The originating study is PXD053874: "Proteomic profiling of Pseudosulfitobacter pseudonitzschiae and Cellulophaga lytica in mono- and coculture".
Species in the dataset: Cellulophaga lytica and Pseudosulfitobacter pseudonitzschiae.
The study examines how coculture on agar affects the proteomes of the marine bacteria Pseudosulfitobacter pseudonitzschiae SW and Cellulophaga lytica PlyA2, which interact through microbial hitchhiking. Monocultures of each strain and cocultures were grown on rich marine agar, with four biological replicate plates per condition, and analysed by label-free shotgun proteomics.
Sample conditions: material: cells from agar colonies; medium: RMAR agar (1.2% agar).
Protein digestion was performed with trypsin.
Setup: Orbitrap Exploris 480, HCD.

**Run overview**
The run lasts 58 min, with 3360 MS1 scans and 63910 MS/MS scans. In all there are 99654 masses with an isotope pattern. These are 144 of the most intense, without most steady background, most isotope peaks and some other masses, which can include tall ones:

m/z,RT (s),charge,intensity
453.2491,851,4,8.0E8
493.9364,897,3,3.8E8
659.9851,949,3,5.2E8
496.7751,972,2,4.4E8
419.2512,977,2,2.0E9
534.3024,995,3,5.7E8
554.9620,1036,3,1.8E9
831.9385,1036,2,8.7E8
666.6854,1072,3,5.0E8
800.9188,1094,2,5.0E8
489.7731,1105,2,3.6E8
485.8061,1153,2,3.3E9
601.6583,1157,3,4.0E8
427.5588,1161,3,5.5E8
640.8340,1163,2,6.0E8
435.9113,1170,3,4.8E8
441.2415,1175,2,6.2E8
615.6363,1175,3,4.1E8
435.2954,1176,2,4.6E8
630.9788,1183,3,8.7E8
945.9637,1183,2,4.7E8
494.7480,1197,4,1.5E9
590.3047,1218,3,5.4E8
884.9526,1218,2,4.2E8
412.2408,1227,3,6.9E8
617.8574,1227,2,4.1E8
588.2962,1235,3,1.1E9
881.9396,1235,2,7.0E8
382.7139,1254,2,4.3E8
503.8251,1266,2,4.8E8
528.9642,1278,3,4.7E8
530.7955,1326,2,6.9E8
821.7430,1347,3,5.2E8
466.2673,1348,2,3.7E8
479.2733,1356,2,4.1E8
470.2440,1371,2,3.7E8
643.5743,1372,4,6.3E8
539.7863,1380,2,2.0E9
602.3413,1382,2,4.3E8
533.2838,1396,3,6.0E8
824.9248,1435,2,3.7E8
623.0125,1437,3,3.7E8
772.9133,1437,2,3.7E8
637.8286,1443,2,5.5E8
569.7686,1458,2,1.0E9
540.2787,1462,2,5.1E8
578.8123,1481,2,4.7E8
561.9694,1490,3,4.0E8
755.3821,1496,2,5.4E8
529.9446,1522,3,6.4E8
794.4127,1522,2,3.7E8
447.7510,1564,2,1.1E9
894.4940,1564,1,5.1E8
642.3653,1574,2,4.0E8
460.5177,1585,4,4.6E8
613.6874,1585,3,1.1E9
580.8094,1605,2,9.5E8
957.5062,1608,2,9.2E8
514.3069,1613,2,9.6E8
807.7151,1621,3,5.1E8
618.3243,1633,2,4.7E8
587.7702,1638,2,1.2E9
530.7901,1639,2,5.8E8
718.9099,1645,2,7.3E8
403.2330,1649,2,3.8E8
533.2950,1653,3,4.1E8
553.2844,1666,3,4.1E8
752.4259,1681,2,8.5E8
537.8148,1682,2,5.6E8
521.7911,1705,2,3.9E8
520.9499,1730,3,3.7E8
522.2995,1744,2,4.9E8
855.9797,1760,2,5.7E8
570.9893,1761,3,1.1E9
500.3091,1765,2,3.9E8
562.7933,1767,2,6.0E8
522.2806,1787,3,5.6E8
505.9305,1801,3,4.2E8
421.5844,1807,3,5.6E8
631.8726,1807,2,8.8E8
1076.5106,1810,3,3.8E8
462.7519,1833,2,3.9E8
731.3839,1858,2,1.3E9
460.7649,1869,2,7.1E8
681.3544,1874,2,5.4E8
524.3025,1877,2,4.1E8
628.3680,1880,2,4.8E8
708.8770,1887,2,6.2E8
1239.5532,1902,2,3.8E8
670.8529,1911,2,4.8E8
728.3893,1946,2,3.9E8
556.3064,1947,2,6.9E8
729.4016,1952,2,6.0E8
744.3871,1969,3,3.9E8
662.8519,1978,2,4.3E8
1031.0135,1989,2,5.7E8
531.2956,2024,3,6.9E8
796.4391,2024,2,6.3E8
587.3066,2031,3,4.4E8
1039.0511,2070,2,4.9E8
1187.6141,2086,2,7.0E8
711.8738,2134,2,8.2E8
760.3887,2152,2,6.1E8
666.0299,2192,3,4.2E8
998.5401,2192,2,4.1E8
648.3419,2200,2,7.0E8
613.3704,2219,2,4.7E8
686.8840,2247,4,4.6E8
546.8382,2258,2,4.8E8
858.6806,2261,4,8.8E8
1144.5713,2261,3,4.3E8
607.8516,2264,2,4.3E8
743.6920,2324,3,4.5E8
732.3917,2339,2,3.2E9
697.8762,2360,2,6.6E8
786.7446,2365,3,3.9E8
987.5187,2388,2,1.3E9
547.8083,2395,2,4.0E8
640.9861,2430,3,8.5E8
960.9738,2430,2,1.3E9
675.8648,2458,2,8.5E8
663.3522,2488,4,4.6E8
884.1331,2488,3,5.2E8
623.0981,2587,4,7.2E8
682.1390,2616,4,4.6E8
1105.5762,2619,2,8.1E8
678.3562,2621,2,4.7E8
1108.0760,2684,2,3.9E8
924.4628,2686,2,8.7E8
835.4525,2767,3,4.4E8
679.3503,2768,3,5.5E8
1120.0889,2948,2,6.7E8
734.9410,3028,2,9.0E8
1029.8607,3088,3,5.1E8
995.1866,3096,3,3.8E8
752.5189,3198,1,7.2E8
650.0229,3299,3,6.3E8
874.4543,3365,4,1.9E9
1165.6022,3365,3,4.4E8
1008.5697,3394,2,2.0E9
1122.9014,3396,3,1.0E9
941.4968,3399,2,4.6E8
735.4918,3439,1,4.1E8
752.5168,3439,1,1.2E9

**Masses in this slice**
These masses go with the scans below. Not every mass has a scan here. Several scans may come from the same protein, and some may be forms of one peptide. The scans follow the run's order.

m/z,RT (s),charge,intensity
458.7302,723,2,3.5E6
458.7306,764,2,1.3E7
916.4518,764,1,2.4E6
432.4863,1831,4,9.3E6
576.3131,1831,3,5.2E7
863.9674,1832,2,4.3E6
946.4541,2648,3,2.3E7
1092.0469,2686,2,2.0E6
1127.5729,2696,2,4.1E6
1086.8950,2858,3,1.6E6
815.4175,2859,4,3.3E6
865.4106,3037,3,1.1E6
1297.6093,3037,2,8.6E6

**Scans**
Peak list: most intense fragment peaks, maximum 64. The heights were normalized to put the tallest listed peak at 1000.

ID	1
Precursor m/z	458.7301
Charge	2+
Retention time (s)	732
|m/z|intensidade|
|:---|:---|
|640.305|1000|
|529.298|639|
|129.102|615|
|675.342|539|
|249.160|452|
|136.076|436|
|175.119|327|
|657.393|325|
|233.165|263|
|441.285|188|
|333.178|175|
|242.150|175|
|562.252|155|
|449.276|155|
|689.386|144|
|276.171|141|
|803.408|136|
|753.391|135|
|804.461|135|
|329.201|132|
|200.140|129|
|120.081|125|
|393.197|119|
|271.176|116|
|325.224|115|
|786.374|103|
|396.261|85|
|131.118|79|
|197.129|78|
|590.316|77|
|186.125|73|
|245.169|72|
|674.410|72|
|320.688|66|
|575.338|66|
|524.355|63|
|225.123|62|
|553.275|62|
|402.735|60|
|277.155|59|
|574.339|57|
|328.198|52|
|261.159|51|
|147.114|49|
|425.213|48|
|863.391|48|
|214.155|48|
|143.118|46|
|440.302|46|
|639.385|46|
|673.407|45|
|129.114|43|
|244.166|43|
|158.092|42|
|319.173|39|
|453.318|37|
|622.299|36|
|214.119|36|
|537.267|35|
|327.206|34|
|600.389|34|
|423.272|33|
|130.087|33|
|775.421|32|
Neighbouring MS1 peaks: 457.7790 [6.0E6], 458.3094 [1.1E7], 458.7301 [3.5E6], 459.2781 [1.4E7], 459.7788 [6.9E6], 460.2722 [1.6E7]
First choice: YISQSYR
Estimated confidence: 99%
Protein: Transporter (Celly_0908, F0RDJ2)
Peaks accounted for:
| m/z | ion |
|---|---|
| 640.305 | y5+ |
| 249.160 | a2+ |
| 136.076 | Y immonium |
| 175.119 | y1+ |
| 562.252 | b5-NH3+ |
| 753.391 | y6+ |
| 553.275 | y4+ |
| 277.155 | b2+ |
| 425.213 | y3+ |
| 129.114 | R immonium |
| 158.092 | y1-NH3+ |
| 622.299 | y5-H2O+ |
Probably co-isolated: IFKPVKAD, charge 2, m/z 459.28; its peaks: b2+ 261.159, y3+ 333.178, y5+ 529.298, y6+ 657.393, y7+ 804.461

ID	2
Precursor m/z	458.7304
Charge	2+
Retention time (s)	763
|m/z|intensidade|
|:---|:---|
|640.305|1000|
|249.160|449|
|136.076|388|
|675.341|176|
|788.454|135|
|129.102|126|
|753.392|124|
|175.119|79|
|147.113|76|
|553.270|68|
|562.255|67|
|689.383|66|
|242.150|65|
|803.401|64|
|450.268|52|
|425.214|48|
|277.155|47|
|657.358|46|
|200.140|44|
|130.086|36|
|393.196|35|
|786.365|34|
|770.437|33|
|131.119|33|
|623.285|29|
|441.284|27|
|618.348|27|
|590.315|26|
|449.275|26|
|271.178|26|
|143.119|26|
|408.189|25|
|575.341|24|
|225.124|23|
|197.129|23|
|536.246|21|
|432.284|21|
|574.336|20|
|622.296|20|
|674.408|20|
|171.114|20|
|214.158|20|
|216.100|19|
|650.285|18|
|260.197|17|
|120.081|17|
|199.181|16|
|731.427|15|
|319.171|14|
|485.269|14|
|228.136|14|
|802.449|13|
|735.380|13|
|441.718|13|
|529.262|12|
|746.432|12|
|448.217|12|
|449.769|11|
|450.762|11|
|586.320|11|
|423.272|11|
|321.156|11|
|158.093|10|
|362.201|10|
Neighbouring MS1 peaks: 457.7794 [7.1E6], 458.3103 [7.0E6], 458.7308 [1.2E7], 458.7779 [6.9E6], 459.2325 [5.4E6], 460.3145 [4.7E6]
The same precursor as scan 1. Shared peaks include that scan's b2+, y1+, y3+, y4+, y5+ and y6+.
First choice: YISQSYR
Estimated confidence: 99%
Protein: Transporter (Celly_0908, F0RDJ2)
Peaks accounted for:
| m/z | ion |
|---|---|
| 640.305 | y5+ |
| 249.160 | a2+ |
| 136.076 | Y immonium |
| 753.392 | y6+ |
| 175.119 | y1+ |
| 553.270 | y4+ |
| 562.255 | b5-NH3+ |
| 425.214 | y3+ |
| 277.155 | b2+ |
| 408.189 | y3-NH3+ |
| 536.246 | y4-NH3+ |
| 622.296 | y5-H2O+ |
| 216.100 | internal SQ |
| 735.380 | y6-H2O+ |
| 321.156 | y2-NH3+ |
| 158.093 | y1-NH3+ |
Probably co-isolated: KGLADTALK, charge 2, m/z 458.78; its peaks: y1+ 147.113, y2+ 260.197, y4+ 432.284, b5+ 485.269, b6+ 586.320, y6+ 618.348, b7+ 657.358, y7+ 731.427, b8+ 770.437, y8+ 788.454

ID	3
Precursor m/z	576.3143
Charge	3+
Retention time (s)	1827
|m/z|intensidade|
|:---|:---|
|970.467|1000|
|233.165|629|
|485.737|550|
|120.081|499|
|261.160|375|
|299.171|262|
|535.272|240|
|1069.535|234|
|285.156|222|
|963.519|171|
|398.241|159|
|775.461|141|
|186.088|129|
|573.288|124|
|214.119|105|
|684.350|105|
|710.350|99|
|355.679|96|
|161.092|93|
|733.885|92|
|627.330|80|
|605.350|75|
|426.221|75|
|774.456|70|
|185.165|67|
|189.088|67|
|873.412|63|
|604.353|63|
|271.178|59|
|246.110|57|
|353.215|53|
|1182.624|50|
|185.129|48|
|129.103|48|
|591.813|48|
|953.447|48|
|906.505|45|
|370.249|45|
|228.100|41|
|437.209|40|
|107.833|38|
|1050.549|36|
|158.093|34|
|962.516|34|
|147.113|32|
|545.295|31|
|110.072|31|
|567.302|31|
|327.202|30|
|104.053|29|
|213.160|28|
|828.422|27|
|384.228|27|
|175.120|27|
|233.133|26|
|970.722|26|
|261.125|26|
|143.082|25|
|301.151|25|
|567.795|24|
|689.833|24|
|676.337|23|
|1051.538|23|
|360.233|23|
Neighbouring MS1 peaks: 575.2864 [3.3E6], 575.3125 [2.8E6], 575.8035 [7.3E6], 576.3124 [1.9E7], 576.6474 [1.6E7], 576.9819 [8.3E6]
First choice: FLVNAIVPYHFHNR
Estimated confidence: 99%
Protein: Transporter (Celly_0908, F0RDJ2)
Peaks accounted for:
| m/z | ion |
|---|---|
| 970.467 | y7+ |
| 233.165 | a2+ |
| 485.737 | y7++ |
| 120.081 | F immonium |
| 261.160 | b2+ |
| 299.171 | internal NAI |
| 535.272 | y8++ |
| 1069.535 | y8+ |
| 285.156 | internal VNA |
| 398.241 | internal LVNA |
| 186.088 | internal NA |
| 573.288 | y4+ |
| 214.119 | internal VN |
| 684.350 | y11++ |
| 710.350 | y5+ |
| 355.679 | y5++ |
| 733.885 | y12++ |
| 627.330 | y10++ |
| 426.221 | y3+ |
| 185.165 | internal LV-CO |
| 873.412 | y6+ |
| 1182.624 | y9+ |
| 185.129 | internal AI |
| 591.813 | y9++ |
| 953.447 | y7-NH3+ |
| 437.209 | y6++ |
| 158.093 | y1-NH3+ |
| 110.072 | H immonium |
| 327.202 | internal LVN |
| 213.160 | internal LV |
| 175.120 | y1+ |
| 261.125 | internal PY |
| 360.233 | b3+ |

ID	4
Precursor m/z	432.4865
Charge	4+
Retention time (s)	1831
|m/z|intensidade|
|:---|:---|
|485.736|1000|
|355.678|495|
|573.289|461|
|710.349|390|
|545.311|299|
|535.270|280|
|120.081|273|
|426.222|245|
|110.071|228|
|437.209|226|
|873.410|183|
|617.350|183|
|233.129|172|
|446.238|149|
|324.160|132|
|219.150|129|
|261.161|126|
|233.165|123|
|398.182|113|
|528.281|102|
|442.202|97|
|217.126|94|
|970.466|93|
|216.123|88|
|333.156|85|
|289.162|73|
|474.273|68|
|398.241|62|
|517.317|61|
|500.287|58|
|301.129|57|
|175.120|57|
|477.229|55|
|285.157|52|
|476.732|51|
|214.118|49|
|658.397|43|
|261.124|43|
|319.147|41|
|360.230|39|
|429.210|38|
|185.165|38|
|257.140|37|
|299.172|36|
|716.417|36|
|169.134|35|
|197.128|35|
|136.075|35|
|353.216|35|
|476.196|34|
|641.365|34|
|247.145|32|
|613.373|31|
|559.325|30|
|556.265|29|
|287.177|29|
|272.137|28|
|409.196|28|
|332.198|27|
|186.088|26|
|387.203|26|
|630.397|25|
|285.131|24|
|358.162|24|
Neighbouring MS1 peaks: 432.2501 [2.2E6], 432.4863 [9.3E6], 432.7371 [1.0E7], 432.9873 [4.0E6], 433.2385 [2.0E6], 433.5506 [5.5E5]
Same neutral mass as scan 3, at another charge and at about the same time. The peaks in common include scan 3's y4+, y5+, y5++, y6+, y6++, y7+, y7++ and y8++.
First choice: FLVNAIVPYHFHNR
Estimated confidence: 99%
Protein: Transporter (Celly_0908, F0RDJ2)
Peaks accounted for:
| m/z | ion |
|---|---|
| 485.736 | y7++ |
| 355.678 | y5++ |
| 573.289 | y4+ |
| 710.349 | y5+ |
| 545.311 | b5+ |
| 535.270 | y8++ |
| 120.081 | F immonium |
| 426.222 | y3+ |
| 110.071 | H immonium |
| 437.209 | y6++ |
| 873.410 | y6+ |
| 233.129 | internal PY-CO |
| 324.160 | y7+++ |
| 261.161 | b2+ |
| 233.165 | a2+ |
| 398.182 | internal PYH |
| 528.281 | b5-NH3+ |
| 970.466 | y7+ |
| 289.162 | y2+ |
| 474.273 | b4+ |
| 398.241 | internal LVNA |
| 517.317 | a5+ |
| 301.129 | internal YH |
| 175.120 | y1+ |
| 285.157 | internal VNA |
| 214.118 | internal VN |
| 658.397 | b6+ |
| 261.124 | internal PY |
| 360.230 | b3+ |
| 299.172 | internal NAI |
| 169.134 | internal VP-CO |
| 197.128 | internal VP |
| 136.075 | Y immonium |
| 641.365 | b6-NH3+ |
| 556.265 | y4-NH3+ |
| 272.137 | y2-NH3+ |
| 409.196 | y3-NH3+ |
| 186.088 | internal NA |
| 630.397 | a6+ |

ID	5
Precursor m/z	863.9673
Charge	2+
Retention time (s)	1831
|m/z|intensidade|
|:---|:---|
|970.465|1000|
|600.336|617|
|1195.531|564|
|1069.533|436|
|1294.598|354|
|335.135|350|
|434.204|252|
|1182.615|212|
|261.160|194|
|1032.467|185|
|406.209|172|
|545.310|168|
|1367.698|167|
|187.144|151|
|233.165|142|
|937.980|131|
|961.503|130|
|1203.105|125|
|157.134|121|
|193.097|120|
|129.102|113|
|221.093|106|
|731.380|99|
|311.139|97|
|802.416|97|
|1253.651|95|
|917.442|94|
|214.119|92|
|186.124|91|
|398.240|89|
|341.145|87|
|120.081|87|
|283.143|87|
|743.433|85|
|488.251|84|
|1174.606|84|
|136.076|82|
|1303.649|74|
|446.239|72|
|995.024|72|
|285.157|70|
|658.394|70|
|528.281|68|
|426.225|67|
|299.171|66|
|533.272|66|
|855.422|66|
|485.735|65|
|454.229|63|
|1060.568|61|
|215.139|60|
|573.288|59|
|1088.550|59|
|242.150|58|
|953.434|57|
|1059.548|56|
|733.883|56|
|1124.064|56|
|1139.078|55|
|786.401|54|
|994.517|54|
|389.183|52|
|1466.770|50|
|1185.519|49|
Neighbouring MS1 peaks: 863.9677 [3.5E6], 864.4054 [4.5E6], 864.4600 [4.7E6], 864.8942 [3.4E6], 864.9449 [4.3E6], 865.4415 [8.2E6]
The same neutral mass as scan 3, in a different charge state and at about the same time. The peaks in common include that scan's b2+, y3+, y4+, y7+, y7++, y8+, y9+ and y12++.
First choice: FLVNAIVPYHFHNR
Estimated confidence: 99%
Protein: Transporter (Celly_0908, F0RDJ2)
Peaks accounted for:
| m/z | ion |
|---|---|
| 970.465 | y7+ |
| 1069.533 | y8+ |
| 1182.615 | y9+ |
| 261.160 | b2+ |
| 545.310 | b5+ |
| 1367.698 | y11+ |
| 233.165 | a2+ |
| 1253.651 | y10+ |
| 398.240 | internal LVNA |
| 120.081 | F immonium |
| 136.076 | Y immonium |
| 285.157 | internal VNA |
| 658.394 | b6+ |
| 528.281 | b5-NH3+ |
| 426.225 | y3+ |
| 299.171 | internal NAI |
| 485.735 | y7++ |
| 573.288 | y4+ |
| 953.434 | y7-NH3+ |
| 733.883 | y12++ |
| 1466.770 | y12+ |
Probably co-isolated: GYNVVYDDAMPQDLK, charge 2, m/z 864.41; its peaks: b2+ 221.093, b3+ 335.135, b4+ 434.204, b5+ 533.272, y5+ 600.336, y6+ 731.380, y7+ 802.416, y8+ 917.442, y9+ 1032.467, y10+ 1195.531, y11+ 1294.598

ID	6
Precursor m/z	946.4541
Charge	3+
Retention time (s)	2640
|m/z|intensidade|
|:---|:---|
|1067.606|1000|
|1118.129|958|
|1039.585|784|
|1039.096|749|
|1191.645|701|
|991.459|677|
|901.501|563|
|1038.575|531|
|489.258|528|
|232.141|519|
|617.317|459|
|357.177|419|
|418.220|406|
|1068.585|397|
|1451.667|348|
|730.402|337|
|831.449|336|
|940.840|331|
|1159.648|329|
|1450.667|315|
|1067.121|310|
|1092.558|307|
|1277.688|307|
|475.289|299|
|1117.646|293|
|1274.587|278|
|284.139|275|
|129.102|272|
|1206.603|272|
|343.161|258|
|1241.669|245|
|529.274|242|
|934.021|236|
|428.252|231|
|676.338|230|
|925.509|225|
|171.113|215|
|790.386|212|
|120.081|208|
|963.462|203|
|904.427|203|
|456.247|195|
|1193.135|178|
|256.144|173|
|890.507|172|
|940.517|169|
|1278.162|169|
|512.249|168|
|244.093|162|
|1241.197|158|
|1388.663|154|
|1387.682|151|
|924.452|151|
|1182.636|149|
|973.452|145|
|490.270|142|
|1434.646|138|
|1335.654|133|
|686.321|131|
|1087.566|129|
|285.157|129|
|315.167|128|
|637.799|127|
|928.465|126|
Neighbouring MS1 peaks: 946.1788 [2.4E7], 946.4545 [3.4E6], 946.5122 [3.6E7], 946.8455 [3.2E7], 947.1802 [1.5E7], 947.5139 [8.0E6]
First choice: SRDGIFNNSPWIDENFNTLQAWGR
Estimated confidence: 99%
Protein: Transporter (Celly_0908, F0RDJ2)
Peaks accounted for:
| m/z | ion |
|---|---|
| 991.459 | b9+ |
| 489.258 | y4+ |
| 232.141 | y2+ |
| 617.317 | y5+ |
| 418.220 | y3+ |
| 1451.667 | y12+ M+1 |
| 730.402 | y6+ |
| 831.449 | y7+ |
| 1450.667 | y12+ |
| 1092.558 | y9+ |
| 1274.587 | b11+ |
| 1206.603 | y10+ |
| 529.274 | b5+ |
| 676.338 | b6+ |
| 790.386 | b7+ |
| 120.081 | F immonium |
| 963.462 | a9+ |
| 904.427 | b8+ |
| 512.249 | b5-NH3+ |
| 1387.682 | b12+ |
| 973.452 | b9-H2O+ |
| 1335.654 | y11+ |
| 637.799 | b11++ |
| 928.465 | y8-NH3+ |
Probably co-isolated: IGADVM(+15.99)TGPLSSIEGLLKHPLTDSGLAK, charge 3, m/z 946.18; its peaks: b2+ 171.113, b4+ 357.177, b5+ 456.247, y5+ 475.289, y9+ 901.501

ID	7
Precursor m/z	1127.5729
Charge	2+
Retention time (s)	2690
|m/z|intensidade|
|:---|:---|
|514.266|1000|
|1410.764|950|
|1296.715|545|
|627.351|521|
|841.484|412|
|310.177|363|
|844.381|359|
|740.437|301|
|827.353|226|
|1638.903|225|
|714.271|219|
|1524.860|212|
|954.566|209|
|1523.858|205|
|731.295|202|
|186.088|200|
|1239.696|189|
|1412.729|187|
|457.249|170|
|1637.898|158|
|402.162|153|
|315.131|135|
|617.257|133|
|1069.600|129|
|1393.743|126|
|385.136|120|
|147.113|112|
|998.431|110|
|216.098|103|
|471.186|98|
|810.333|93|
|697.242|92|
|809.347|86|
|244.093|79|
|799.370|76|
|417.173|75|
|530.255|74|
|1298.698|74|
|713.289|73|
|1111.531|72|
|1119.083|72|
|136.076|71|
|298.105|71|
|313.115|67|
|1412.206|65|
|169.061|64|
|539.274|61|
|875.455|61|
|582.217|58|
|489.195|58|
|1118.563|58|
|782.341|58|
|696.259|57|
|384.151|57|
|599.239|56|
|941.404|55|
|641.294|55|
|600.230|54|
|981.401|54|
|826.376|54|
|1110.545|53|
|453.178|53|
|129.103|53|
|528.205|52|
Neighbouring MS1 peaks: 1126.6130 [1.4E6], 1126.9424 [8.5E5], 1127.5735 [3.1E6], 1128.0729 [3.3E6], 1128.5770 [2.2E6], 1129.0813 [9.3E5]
First choice: ANESSQNINGLGDITLLGFYK
Estimated confidence: 99%
Protein: Transporter (Celly_0908, F0RDJ2)
Peaks accounted for:
| m/z | ion |
|---|---|
| 514.266 | y4+ |
| 1410.764 | y13+ |
| 1296.715 | y12+ |
| 627.351 | y5+ |
| 841.484 | y7+ |
| 310.177 | y2+ |
| 844.381 | b8+ |
| 740.437 | y6+ |
| 827.353 | b8-NH3+ |
| 1638.903 | y15+ M+1 |
| 714.271 | b7-NH3+ |
| 1524.860 | y14+ M+1 |
| 954.566 | y8+ |
| 1523.858 | y14+ |
| 731.295 | b7+ |
| 186.088 | b2+ |
| 1239.696 | y11+ |
| 457.249 | y3+ |
| 1637.898 | y15+ |
| 402.162 | b4+ |
| 315.131 | b3+ |
| 617.257 | b6+ |
| 1069.600 | y9+ |
| 1393.743 | y13-NH3+ |
| 385.136 | b4-NH3+ |
| 147.113 | y1+ |
| 998.431 | b10-NH3+ |
| 216.098 | internal SQ |
| 471.186 | b5-H2O+ |
| 244.093 | internal NE |
| 417.173 | internal SSQN |
| 713.289 | b7-H2O+ |
| 136.076 | Y immonium |
| 298.105 | b3-NH3+ |
| 169.061 | b2-NH3+ |
| 489.195 | b5+ |
| 1118.563 | precursor-H2O++ |
| 384.151 | b4-H2O+ |
| 599.239 | b6-H2O+ |
| 941.404 | b9-NH3+ |
| 600.230 | b6-NH3+ |
| 826.376 | b8-H2O+ |
| 129.103 | y1-H2O+ |

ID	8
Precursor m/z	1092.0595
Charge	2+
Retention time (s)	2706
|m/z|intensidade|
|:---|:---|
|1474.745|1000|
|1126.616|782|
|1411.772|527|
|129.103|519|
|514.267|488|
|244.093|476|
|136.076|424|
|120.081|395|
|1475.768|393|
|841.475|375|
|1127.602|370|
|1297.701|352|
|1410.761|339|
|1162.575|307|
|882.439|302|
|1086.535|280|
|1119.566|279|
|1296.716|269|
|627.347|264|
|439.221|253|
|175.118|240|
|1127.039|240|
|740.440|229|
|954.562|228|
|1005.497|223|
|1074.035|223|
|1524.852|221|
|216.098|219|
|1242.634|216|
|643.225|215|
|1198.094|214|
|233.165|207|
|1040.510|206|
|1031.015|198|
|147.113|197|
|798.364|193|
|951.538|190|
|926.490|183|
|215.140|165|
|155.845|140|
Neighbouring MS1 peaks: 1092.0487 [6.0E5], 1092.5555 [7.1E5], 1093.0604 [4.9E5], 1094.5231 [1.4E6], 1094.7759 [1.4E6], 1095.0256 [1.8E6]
Against scan 7, this peptide measures about 71.03 Da lighter. The peaks in common include that scan's y1+, y4+, y5+, y6+, y7+, y8+, y12+ and y13+.
First choice: NESSQNINGLGDITLLGFYK
Estimated confidence: 99%
Protein: Transporter (Celly_0908, F0RDJ2)
Peaks accounted for:
| m/z | ion |
|---|---|
| 1126.616 | y10+ |
| 1411.772 | y13+ M+1 |
| 129.103 | y1-H2O+ |
| 514.267 | y4+ |
| 244.093 | b2+ |
| 136.076 | Y immonium |
| 120.081 | F immonium |
| 841.475 | y7+ |
| 1410.761 | y13+ |
| 1296.716 | y12+ |
| 627.347 | y5+ |
| 740.440 | y6+ |
| 954.562 | y8+ |
| 216.098 | a2+ |
| 643.225 | b6-NH3+ |
| 147.113 | y1+ |

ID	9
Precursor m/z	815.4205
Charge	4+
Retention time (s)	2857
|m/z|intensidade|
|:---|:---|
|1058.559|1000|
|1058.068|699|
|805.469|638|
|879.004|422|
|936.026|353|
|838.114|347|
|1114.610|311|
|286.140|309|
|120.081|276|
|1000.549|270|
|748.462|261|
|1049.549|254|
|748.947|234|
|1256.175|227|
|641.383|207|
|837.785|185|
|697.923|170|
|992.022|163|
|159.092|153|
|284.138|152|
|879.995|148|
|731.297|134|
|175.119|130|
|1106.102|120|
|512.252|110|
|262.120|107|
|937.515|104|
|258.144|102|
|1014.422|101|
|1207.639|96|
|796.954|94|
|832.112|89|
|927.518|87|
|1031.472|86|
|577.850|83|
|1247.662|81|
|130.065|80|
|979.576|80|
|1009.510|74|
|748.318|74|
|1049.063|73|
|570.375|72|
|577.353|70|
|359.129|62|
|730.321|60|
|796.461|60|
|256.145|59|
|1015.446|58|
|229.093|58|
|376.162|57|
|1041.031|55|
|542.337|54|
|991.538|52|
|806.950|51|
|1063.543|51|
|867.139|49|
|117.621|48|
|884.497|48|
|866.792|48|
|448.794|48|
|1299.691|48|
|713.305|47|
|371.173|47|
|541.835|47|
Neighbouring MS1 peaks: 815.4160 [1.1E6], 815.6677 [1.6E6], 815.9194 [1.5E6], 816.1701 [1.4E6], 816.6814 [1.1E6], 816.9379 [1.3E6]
First choice: DGIFNNSPWIDENFNTLQAWGRIPLGKR
Estimated confidence: 99%
Protein: Transporter (Celly_0908, F0RDJ2)
Peaks accounted for:
| m/z | ion |
|---|---|
| 1058.068 | y18++ |
| 805.469 | y14++ |
| 879.004 | y15++ |
| 936.026 | y16++ |
| 838.114 | y21+++ M+1 |
| 1114.610 | y19++ |
| 286.140 | b3+ |
| 120.081 | F immonium |
| 1000.549 | y17++ |
| 1049.549 | y18-NH3++ |
| 1256.175 | y21++ |
| 641.383 | y11++ |
| 837.785 | y21+++ |
| 697.923 | y12++ |
| 992.022 | y17-NH3++ |
| 159.092 | W immonium |
| 284.138 | internal PW |
| 731.297 | b7-NH3+ |
| 175.119 | y1+ |
| 1106.102 | y19-NH3++ |
| 512.252 | internal PWID |
| 262.120 | internal FN |
| 258.144 | a3+ |
| 1014.422 | b9-NH3+ |
| 1207.639 | y20++ |
| 796.954 | y14-NH3++ |
| 927.518 | y16-NH3++ |
| 1031.472 | b9+ |
| 577.850 | y10++ M+1 |
| 1247.662 | y21-NH3++ |
| 748.318 | b7+ |
| 1049.063 | y18-H2O++ |
| 570.375 | y5+ |
| 577.353 | y10++ |
| 730.321 | b7-H2O+ |
| 796.461 | y14-H2O++ |
| 256.145 | internal PW-CO |
| 229.093 | internal NN |
| 376.162 | internal FNN |
| 542.337 | y9++ M+1 |
| 991.538 | y17-H2O++ |
| 866.792 | y22+++ |
| 448.794 | y8++ |
| 1299.691 | y22++ |
| 371.173 | internal SPW |
| 541.835 | y9++ |

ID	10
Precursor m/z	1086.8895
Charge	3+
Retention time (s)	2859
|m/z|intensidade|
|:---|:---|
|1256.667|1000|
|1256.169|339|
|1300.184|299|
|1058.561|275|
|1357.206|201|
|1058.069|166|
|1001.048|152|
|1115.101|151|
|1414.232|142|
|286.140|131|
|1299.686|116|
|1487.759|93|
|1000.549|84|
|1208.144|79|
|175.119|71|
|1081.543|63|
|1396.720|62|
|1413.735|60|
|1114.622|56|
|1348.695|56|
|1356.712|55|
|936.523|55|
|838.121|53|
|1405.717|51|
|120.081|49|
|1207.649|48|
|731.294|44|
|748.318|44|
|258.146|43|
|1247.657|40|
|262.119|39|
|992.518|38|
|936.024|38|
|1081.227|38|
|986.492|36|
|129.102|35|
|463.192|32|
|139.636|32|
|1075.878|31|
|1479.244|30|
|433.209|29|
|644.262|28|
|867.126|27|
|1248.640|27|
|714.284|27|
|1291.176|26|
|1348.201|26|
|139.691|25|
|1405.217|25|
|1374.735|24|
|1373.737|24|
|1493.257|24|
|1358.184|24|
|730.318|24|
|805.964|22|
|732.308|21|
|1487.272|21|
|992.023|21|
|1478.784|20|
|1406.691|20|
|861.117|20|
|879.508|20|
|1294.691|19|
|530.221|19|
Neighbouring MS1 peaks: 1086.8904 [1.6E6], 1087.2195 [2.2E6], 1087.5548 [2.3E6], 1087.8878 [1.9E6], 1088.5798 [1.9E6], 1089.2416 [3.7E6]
The same neutral mass as scan 9, at another charge and at about the same time. The peaks in common include scan 9's y1+, y16++, y17++, y18++, y19++, y20++, y21++ and y22++.
First choice: DGIFNNSPWIDENFNTLQAWGRIPLGKR
Estimated confidence: 90%
Protein: Transporter (Celly_0908, F0RDJ2)
Peaks accounted for:
| m/z | ion |
|---|---|
| 1256.169 | y21++ |
| 1300.184 | y22++ M+1 |
| 1058.561 | y18++ M+1 |
| 1058.069 | y18++ |
| 1001.048 | y17++ M+1 |
| 1414.232 | y24++ M+1 |
| 286.140 | b3+ |
| 1299.686 | y22++ |
| 1000.549 | y17++ |
| 1208.144 | y20++ M+1 |
| 175.119 | y1+ |
| 1413.735 | y24++ |
| 1114.622 | y19++ |
| 1348.695 | y23-NH3++ M+1 |
| 1356.712 | y23++ |
| 936.523 | y16++ M+1 |
| 1405.717 | y24-NH3++ M+1 |
| 120.081 | F immonium |
| 1207.649 | y20++ |
| 731.294 | b7-NH3+ |
| 748.318 | b7+ |
| 258.146 | a3+ |
| 1247.657 | y21-NH3++ |
| 992.518 | y17-NH3++ M+1 |
| 936.024 | y16++ |
| 1081.227 | precursor-NH3+++ |
| 463.192 | internal FNNS |
| 433.209 | b4+ |
| 644.262 | b6-NH3+ |
| 1291.176 | y22-NH3++ |
| 1348.201 | y23-NH3++ |
| 1405.217 | y24-NH3++ |
| 730.318 | b7-H2O+ |
| 1487.272 | y25++ |
| 992.023 | y17-NH3++ |
| 530.221 | b5-NH3+ |

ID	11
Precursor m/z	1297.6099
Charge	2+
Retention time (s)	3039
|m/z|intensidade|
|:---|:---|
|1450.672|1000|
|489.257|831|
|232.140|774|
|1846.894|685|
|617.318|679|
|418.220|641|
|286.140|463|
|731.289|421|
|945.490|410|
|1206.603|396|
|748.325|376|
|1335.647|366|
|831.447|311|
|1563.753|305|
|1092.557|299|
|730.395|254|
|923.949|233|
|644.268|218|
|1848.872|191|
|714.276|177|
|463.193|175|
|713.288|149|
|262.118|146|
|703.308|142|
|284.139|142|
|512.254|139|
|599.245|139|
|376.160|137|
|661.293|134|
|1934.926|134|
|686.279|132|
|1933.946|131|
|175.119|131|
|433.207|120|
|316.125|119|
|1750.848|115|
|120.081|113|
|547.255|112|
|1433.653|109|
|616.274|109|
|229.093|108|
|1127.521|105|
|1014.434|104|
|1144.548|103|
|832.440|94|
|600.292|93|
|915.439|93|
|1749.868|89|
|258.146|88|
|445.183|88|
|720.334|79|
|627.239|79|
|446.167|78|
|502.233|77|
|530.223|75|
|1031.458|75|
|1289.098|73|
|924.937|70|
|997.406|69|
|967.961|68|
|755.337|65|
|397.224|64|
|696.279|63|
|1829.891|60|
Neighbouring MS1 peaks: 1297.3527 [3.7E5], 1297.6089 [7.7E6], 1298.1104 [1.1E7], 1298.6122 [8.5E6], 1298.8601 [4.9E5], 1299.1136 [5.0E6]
Compared with scan 6, this peptide measures about 243.14 Da lighter. Shared peaks include scan 6's y4+, y5+, y6+, y7+, y9+, y10+, y11+ and y12+. Shifted by that mass: that scan's b5+ to 286.140 (b3+ here), b6+ to 433.207 (b4+ here), b7+ to 547.255 (b5+ here), b8+ to 661.293 (b6+ here), b9+ to 748.325 (b7+ here).
First choice: DGIFNNSPWIDENFNTLQAWGR
Estimated confidence: 99%
Protein: Transporter (Celly_0908, F0RDJ2)
Peaks accounted for:
| m/z | ion |
|---|---|
| 1450.672 | y12+ |
| 489.257 | y4+ |
| 232.140 | y2+ |
| 1846.894 | y15+ |
| 617.318 | y5+ |
| 418.220 | y3+ |
| 286.140 | b3+ |
| 945.490 | y8+ |
| 1206.603 | y10+ |
| 748.325 | b7+ |
| 1335.647 | y11+ |
| 831.447 | y7+ |
| 1563.753 | y13+ |
| 1092.557 | y9+ |
| 730.395 | y6+ |
| 923.949 | y15++ |
| 644.268 | b6-NH3+ |
| 463.193 | internal FNNS |
| 262.118 | internal FN |
| 284.139 | internal PW |
| 512.254 | internal PWID |
| 376.160 | internal FNN |
| 661.293 | b6+ |
| 175.119 | y1+ |
| 433.207 | b4+ |
| 316.125 | internal NNS |
| 120.081 | F immonium |
| 547.255 | b5+ |
| 1433.653 | y12-NH3+ |
| 229.093 | internal NN |
| 1127.521 | b10-NH3+ |
| 1014.434 | b9-NH3+ |
| 1144.548 | b10+ |
| 600.292 | y5-NH3+ |
| 915.439 | y15-NH3++ |
| 258.146 | a3+ |
| 720.334 | a7+ |
| 530.223 | b5-NH3+ |
| 1031.458 | b9+ |
| 1289.098 | precursor-NH3++ |
| 755.337 | internal PWIDEN |
| 397.224 | internal PWI |

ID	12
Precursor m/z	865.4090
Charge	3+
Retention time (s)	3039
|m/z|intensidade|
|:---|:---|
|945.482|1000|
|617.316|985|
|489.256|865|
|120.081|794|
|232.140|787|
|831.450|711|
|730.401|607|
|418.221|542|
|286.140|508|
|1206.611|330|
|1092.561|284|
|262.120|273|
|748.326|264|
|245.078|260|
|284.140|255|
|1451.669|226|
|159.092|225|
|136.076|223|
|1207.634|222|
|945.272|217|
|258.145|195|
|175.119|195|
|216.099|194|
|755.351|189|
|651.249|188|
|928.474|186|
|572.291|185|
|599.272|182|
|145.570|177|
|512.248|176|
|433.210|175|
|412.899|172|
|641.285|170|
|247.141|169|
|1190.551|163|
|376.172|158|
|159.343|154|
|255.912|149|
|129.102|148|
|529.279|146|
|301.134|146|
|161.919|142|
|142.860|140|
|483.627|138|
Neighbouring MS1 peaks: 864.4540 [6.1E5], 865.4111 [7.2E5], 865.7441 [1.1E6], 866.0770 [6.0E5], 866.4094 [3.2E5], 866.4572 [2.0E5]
Same neutral mass as scan 11, in a different charge state and at about the same time. Shared peaks include that scan's y3+, y4+, y5+, y6+, y7+, y8+, y9+ and y10+.
First choice: DGIFNNSPWIDENFNTLQAWGR
Estimated confidence: 99%
Protein: Transporter (Celly_0908, F0RDJ2)
Peaks accounted for:
| m/z | ion |
|---|---|
| 945.482 | y8+ |
| 617.316 | y5+ |
| 489.256 | y4+ |
| 120.081 | F immonium |
| 232.140 | y2+ |
| 831.450 | y7+ |
| 730.401 | y6+ |
| 418.221 | y3+ |
| 286.140 | b3+ |
| 1206.611 | y10+ |
| 1092.561 | y9+ |
| 262.120 | internal FN |
| 748.326 | b7+ |
| 245.078 | internal DE |
| 284.140 | internal PW |
| 159.092 | W immonium |
| 258.145 | a3+ |
| 175.119 | y1+ |
| 216.099 | internal NT |
| 928.474 | y8-NH3+ |
| 512.248 | internal PWID |
| 433.210 | b4+ |

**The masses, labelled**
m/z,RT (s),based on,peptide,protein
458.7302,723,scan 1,YISQSYR,Transporter (F0RDJ2)
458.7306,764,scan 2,YISQSYR,Transporter (F0RDJ2)
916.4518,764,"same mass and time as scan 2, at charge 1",YISQSYR,Transporter (F0RDJ2)
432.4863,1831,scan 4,FLVNAIVPYHFHNR,Transporter (F0RDJ2)
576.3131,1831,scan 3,FLVNAIVPYHFHNR,Transporter (F0RDJ2)
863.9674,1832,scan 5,FLVNAIVPYHFHNR,Transporter (F0RDJ2)
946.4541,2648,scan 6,SRDGIFNNSPWIDENFNTLQAWGR,Transporter (F0RDJ2)
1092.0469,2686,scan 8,NESSQNINGLGDITLLGFYK,Transporter (F0RDJ2)
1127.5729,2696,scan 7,ANESSQNINGLGDITLLGFYK,Transporter (F0RDJ2)
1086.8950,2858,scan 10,DGIFNNSPWIDENFNTLQAWGRIPLGKR,Transporter (F0RDJ2)
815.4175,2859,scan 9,DGIFNNSPWIDENFNTLQAWGRIPLGKR,Transporter (F0RDJ2)
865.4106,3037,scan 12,DGIFNNSPWIDENFNTLQAWGR,Transporter (F0RDJ2)
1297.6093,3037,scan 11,DGIFNNSPWIDENFNTLQAWGR,Transporter (F0RDJ2)

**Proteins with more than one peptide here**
- Scans 1, 2, 3, 4, 5, 6, 7, 8, 9, 10, 11 and 12: 7 peptides of Transporter (Celly_0908, F0RDJ2). These scans cover residues 60-110 and 113-133 of its 315 residues.